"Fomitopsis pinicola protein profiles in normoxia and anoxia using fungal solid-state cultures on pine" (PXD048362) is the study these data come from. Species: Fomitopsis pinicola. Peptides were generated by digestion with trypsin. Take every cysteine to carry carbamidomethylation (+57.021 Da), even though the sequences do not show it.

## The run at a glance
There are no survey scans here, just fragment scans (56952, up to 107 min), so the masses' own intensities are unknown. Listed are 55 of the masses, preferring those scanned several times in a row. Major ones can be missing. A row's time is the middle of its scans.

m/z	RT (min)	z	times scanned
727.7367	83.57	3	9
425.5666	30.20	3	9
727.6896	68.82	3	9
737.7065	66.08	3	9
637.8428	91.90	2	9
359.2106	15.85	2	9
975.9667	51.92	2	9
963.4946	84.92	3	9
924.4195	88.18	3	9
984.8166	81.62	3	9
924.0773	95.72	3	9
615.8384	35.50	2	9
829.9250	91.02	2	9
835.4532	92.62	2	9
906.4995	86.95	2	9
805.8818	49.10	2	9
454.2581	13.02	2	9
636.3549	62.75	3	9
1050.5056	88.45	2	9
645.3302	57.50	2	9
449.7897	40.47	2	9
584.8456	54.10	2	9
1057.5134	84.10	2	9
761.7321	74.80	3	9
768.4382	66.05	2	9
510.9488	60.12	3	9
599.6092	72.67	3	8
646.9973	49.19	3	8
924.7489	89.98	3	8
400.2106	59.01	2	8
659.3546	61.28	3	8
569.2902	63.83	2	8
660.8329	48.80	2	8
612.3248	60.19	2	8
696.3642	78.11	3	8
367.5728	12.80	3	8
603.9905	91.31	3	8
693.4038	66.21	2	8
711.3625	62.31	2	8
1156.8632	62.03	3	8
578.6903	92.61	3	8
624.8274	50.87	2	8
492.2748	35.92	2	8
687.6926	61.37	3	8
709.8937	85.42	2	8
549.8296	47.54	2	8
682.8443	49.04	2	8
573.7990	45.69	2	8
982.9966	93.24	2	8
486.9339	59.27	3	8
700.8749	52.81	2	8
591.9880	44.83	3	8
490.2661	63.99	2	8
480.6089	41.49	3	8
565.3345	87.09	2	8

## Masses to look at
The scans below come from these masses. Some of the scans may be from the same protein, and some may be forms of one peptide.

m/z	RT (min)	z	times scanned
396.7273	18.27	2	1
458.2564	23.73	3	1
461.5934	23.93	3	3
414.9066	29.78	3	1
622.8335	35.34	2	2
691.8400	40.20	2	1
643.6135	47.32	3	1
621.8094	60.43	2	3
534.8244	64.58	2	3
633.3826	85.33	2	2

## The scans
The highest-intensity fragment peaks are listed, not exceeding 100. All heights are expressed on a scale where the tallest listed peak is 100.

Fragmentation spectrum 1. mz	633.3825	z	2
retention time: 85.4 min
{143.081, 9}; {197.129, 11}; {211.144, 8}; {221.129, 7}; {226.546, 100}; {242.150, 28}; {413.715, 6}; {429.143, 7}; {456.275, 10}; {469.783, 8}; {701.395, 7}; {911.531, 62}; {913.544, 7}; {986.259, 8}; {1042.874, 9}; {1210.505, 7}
Peak identities: 911.531 y8+ | 242.150 b3+ | 456.275 y8++ | 143.081 b2+ | 701.395 y6+
Ranked matches:
* AAVIPLLDLGQR - 0.90
Source protein: Uncharacterized protein (FOMPIDRAFT_1124884, S8FLQ6, Fomitopsis schrenkii)

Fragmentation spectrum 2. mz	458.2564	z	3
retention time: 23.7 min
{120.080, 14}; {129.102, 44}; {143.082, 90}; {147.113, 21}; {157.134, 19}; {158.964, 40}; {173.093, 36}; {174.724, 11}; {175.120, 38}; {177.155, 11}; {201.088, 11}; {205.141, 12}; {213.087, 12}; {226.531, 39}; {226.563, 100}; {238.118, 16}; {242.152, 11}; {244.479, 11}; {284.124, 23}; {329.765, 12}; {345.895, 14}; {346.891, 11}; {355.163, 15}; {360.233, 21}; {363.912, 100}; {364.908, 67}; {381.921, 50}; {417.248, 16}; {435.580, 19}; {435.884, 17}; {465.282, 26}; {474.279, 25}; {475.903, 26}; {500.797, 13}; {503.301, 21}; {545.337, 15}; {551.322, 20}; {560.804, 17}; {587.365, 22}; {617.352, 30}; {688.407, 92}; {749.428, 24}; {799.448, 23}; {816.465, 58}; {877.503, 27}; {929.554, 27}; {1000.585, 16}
Peak identities: 688.407 y6+ | 143.082 b2+ | 816.465 y7+ | 129.102 y1-H2O+ | 929.554 y8+ | 465.282 y8++ | 474.279 y4+ | 799.448 y7-NH3+ | 587.365 y5+ | 147.113 y1+ | 360.233 y3+ | 551.322 y10++ | 1000.585 y9+ | 355.163 b4-H2O+ | 500.797 y9++
Ranked matches:
* AAETALQTLNGRK - 0.99
Source protein: RRM domain-containing protein (DAEQUDRAFT_7206, A0A165UEL4, Daedalea quercina)

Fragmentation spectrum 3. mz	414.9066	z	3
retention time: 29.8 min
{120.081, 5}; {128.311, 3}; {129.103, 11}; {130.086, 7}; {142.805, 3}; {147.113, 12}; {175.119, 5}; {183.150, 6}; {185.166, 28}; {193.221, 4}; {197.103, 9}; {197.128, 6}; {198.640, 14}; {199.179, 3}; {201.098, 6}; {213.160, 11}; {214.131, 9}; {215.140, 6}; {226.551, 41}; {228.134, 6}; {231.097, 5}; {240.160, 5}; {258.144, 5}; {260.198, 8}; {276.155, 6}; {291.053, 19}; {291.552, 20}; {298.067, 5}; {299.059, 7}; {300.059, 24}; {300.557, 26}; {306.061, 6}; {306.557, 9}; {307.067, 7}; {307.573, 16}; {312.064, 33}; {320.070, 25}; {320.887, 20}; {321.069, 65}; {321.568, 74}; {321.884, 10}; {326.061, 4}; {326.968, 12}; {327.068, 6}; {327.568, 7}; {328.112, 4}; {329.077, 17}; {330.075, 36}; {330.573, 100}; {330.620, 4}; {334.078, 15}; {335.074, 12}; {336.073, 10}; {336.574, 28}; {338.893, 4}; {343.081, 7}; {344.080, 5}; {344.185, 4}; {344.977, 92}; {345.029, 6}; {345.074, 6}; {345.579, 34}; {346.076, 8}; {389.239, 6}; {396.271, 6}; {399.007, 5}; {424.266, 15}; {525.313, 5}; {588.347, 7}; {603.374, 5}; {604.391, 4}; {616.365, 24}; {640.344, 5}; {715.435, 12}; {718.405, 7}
Peak identities: 424.266 b4+ | 147.113 y1+ | 129.103 y1-H2O+ | 214.131 b2+ | 197.103 b2-NH3+ | 260.198 y2+ | 718.405 y6+ | 130.086 y1-NH3+ | 396.271 a4+ | 525.313 b5+ | 640.344 b6+ | 603.374 y5+
Ranked matches:
* GRPITDTEILK - 0.90
Source protein: Fimbrin (FOMPIDRAFT_1026319, S8DKM7, Fomitopsis schrenkii)

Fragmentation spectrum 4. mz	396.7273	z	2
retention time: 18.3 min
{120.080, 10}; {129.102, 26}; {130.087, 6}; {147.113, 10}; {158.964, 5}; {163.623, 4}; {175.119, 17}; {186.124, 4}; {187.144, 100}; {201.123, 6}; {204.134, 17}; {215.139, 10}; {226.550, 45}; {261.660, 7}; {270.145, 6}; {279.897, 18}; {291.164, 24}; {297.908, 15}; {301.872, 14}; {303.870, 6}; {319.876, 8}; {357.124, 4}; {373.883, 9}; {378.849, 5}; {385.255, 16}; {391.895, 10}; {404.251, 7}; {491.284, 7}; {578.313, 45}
Peak identities: 187.144 a2+ | 578.313 y6+ | 129.102 y1-H2O+ | 291.164 y3+ | 204.134 y2+ | 215.139 b2+ | 147.113 y1+ | 491.284 y5+ | 404.251 y4+ | 201.123 int. LS | 130.087 y1-NH3+ | 186.124 y2-H2O+
Ranked matches:
* TLSSLSGK - 0.99
Source protein: Fimbrin (FOMPIDRAFT_1026319, S8DKM7, Fomitopsis schrenkii)

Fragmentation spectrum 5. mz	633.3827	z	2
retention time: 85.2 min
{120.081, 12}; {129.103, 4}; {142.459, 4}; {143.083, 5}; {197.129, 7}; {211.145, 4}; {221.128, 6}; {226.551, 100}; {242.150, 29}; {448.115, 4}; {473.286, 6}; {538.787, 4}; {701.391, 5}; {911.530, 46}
Same precursor as scan 1 and at about the same time. Shared peaks include that scan's b2+, b3+, y6+ and y8+.
Peak identities: 911.530 y8+ | 242.150 b3+ | 473.286 y4+ | 143.083 b2+ | 701.391 y6+
Ranked matches:
* AAVIPLLDLGQR - 0.90
Source protein: Uncharacterized protein (FOMPIDRAFT_1124884, S8FLQ6, Fomitopsis schrenkii)

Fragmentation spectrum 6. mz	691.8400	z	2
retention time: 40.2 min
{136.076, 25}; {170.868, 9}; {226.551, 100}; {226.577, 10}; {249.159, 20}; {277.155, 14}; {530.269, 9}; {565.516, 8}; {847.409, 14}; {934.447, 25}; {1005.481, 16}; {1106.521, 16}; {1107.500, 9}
Peak identities: 136.076 Y immonium | 934.447 y9+ | 249.159 a2+ | 1106.521 y11+ | 1005.481 y10+ | 277.155 b2+ | 847.409 y8+ | 530.269 y5+
Ranked matches:
* YLTASSMVSGNPR - 0.90
Source protein: Fimbrin (FOMPIDRAFT_1026319, S8DKM7, Fomitopsis schrenkii)

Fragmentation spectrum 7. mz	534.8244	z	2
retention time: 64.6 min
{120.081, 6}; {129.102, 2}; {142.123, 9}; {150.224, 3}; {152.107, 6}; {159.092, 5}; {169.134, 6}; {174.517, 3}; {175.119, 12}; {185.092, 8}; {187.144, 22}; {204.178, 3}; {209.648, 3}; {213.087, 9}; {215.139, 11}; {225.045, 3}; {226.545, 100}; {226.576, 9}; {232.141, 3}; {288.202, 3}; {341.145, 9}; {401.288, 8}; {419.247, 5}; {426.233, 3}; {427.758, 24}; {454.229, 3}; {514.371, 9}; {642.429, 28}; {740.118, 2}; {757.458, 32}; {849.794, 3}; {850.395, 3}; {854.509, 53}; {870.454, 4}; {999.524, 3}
Peak identities: 854.509 y7+ | 757.458 y6+ | 642.429 y5+ | 427.758 y7++ | 187.144 a2+ | 175.119 y1+ | 215.139 b2+ | 213.087 int. PD | 341.145 int. PDQ | 514.371 y4+ | 185.092 int. PD-CO | 401.288 y3+ | 419.247 y7-NH3++ | 288.202 y2+ | 454.229 int. PDQI
Ranked matches:
* LTPDQILLR - 0.99
Source protein: Fimbrin (FOMPIDRAFT_1026319, S8DKM7, Fomitopsis schrenkii)

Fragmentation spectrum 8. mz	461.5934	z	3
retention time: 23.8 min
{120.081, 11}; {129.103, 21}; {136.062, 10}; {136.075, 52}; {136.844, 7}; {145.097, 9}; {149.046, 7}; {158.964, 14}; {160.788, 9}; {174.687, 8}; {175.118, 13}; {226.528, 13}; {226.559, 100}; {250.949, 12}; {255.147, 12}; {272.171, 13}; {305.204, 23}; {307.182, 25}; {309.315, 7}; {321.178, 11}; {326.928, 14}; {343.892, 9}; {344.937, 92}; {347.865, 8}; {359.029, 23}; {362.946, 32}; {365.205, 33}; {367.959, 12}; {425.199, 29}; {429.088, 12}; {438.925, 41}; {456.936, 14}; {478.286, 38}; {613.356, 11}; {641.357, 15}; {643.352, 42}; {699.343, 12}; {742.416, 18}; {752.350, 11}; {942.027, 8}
Peak identities: 136.075 Y immonium | 643.352 y6+ | 478.286 b4+ | 365.205 b3+ | 742.416 y7+ | 641.357 b5+ | 175.118 y1+ | 272.171 y2+ | 255.147 y2-NH3+ | 613.356 a5+ | 321.178 b5++
Ranked matches:
* RAHLYVGNLSPR - 0.99
Source protein: RRM domain-containing protein (DAEQUDRAFT_7206, A0A165UEL4, Daedalea quercina)

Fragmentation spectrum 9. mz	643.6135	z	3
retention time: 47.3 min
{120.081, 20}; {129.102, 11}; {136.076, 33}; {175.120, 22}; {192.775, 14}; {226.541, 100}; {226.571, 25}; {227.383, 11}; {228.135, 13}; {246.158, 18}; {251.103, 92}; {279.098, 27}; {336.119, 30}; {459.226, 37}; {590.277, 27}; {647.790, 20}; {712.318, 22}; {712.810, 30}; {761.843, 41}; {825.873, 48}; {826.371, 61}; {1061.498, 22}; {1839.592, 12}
Peak identities: 251.103 a2+ | 826.371 y15++ isotope | 825.873 y15++ | 761.843 y13++ | 459.226 y8++ | 136.076 Y immonium | 336.119 b3+ | 279.098 b2+ | 590.277 y10++ | 175.120 y1+ | 712.318 y12++ | 120.081 F immonium | 647.790 y11++ | 246.158 y2+ | 228.135 int. GAV
Ranked matches:
* DYGAVEDFDAEGEREAR - 0.99
Source protein: Fimbrin (FOMPIDRAFT_1026319, S8DKM7, Fomitopsis schrenkii)

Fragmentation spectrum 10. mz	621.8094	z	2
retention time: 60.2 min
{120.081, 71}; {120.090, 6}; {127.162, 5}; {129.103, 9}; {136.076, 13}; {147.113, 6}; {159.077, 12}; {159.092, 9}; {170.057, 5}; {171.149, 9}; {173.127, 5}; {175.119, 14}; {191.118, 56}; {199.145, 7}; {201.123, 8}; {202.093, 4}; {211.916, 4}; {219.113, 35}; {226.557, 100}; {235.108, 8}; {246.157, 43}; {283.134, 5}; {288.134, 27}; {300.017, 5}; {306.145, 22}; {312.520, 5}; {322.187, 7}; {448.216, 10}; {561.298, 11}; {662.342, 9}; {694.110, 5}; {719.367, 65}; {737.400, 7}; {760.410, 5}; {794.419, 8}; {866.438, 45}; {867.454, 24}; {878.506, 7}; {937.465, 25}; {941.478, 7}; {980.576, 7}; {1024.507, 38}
Peak identities: 120.081 F immonium | 719.367 y7+ | 191.118 a2+ | 866.438 y8+ | 246.157 y2+ | 1024.507 y10+ | 219.113 b2+ | 288.134 b3-H2O+ | 306.145 b3+ | 175.119 y1+ | 159.077 int. SA | 561.298 y5+ | 448.216 y4+ | 662.342 y6+ | 235.108 int. FS | 201.123 int. LS | 173.127 int. LS-CO
Ranked matches:
* AFSAFGTLSDAR - 0.99
Source protein: RRM domain-containing protein (DAEQUDRAFT_7206, A0A165UEL4, Daedalea quercina)

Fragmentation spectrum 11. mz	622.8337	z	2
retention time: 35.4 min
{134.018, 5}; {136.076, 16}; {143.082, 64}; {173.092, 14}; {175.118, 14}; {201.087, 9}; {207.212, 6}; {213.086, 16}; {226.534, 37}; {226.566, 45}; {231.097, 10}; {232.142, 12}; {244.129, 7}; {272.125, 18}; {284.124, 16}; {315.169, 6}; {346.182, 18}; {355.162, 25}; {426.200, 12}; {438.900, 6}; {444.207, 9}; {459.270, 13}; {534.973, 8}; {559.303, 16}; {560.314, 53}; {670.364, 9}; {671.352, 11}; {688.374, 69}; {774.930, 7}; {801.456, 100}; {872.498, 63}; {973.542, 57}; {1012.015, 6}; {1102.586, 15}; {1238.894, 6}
Against scan 2, the neutral mass is about 128.09 Da lighter. Recurring here: scan 2's b2+. Moved by the same mass: that scan's y3+ to 232.142 (y2+ here), y4+ to 346.182 (y3+ here), y5+ to 459.270 (y4+ here), y6+ to 560.314 (y5+ here), y7+ to 688.374 (y6+ here).
Peak identities: 801.456 y7+ | 688.374 y6+ | 143.082 b2+ | 872.498 y8+ | 973.542 y9+ | 560.314 y5+ | 355.162 b4-H2O+ | 346.182 y3+ | 272.125 b3+ | 213.086 int. ET-H2O | 1102.586 y10+ | 173.092 int. TA | 175.118 y1+ | 459.270 y4+ | 232.142 y2+ | 426.200 b5-H2O+ | 671.352 y6-NH3+ | 231.097 int. ET | 444.207 b5+ | 201.087 int. AE | 670.364 y6-H2O+ | 244.129 a3+
Ranked matches:
* AAETALQTLNGR - 0.99
Source protein: RRM domain-containing protein (DAEQUDRAFT_7206, A0A165UEL4, Daedalea quercina)

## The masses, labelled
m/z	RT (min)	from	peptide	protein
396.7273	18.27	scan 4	TLSSLSGK	Fimbrin (S8DKM7)
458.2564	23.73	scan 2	AAETALQTLNGRK	RRM domain-containing protein (A0A165UEL4)
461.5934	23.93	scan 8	RAHLYVGNLSPR	RRM domain-containing protein (A0A165UEL4)
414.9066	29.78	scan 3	GRPITDTEILK	Fimbrin (S8DKM7)
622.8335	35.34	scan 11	AAETALQTLNGR	RRM domain-containing protein (A0A165UEL4)
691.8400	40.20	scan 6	YLTASSMVSGNPR	Fimbrin (S8DKM7)
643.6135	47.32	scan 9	DYGAVEDFDAEGEREAR	Fimbrin (S8DKM7)
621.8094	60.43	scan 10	AFSAFGTLSDAR	RRM domain-containing protein (A0A165UEL4)
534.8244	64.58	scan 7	LTPDQILLR	Fimbrin (S8DKM7)
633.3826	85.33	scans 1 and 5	AAVIPLLDLGQR	Uncharacterized protein (S8FLQ6)

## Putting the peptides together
- Scans 2, 8, 10 and 11: 4 peptides of RRM domain-containing protein (DAEQUDRAFT_7206, A0A165UEL4, Daedalea quercina). These scans cover residues 15-26, 70-82 and 126-137 of its 429 residues.
- Scans 3, 4, 6, 7 and 9: 5 peptides of Fimbrin (FOMPIDRAFT_1026319, S8DKM7, Fomitopsis schrenkii). These scans cover residues 261-269, 338-350, 376-392 and 523-541 of its 646 residues.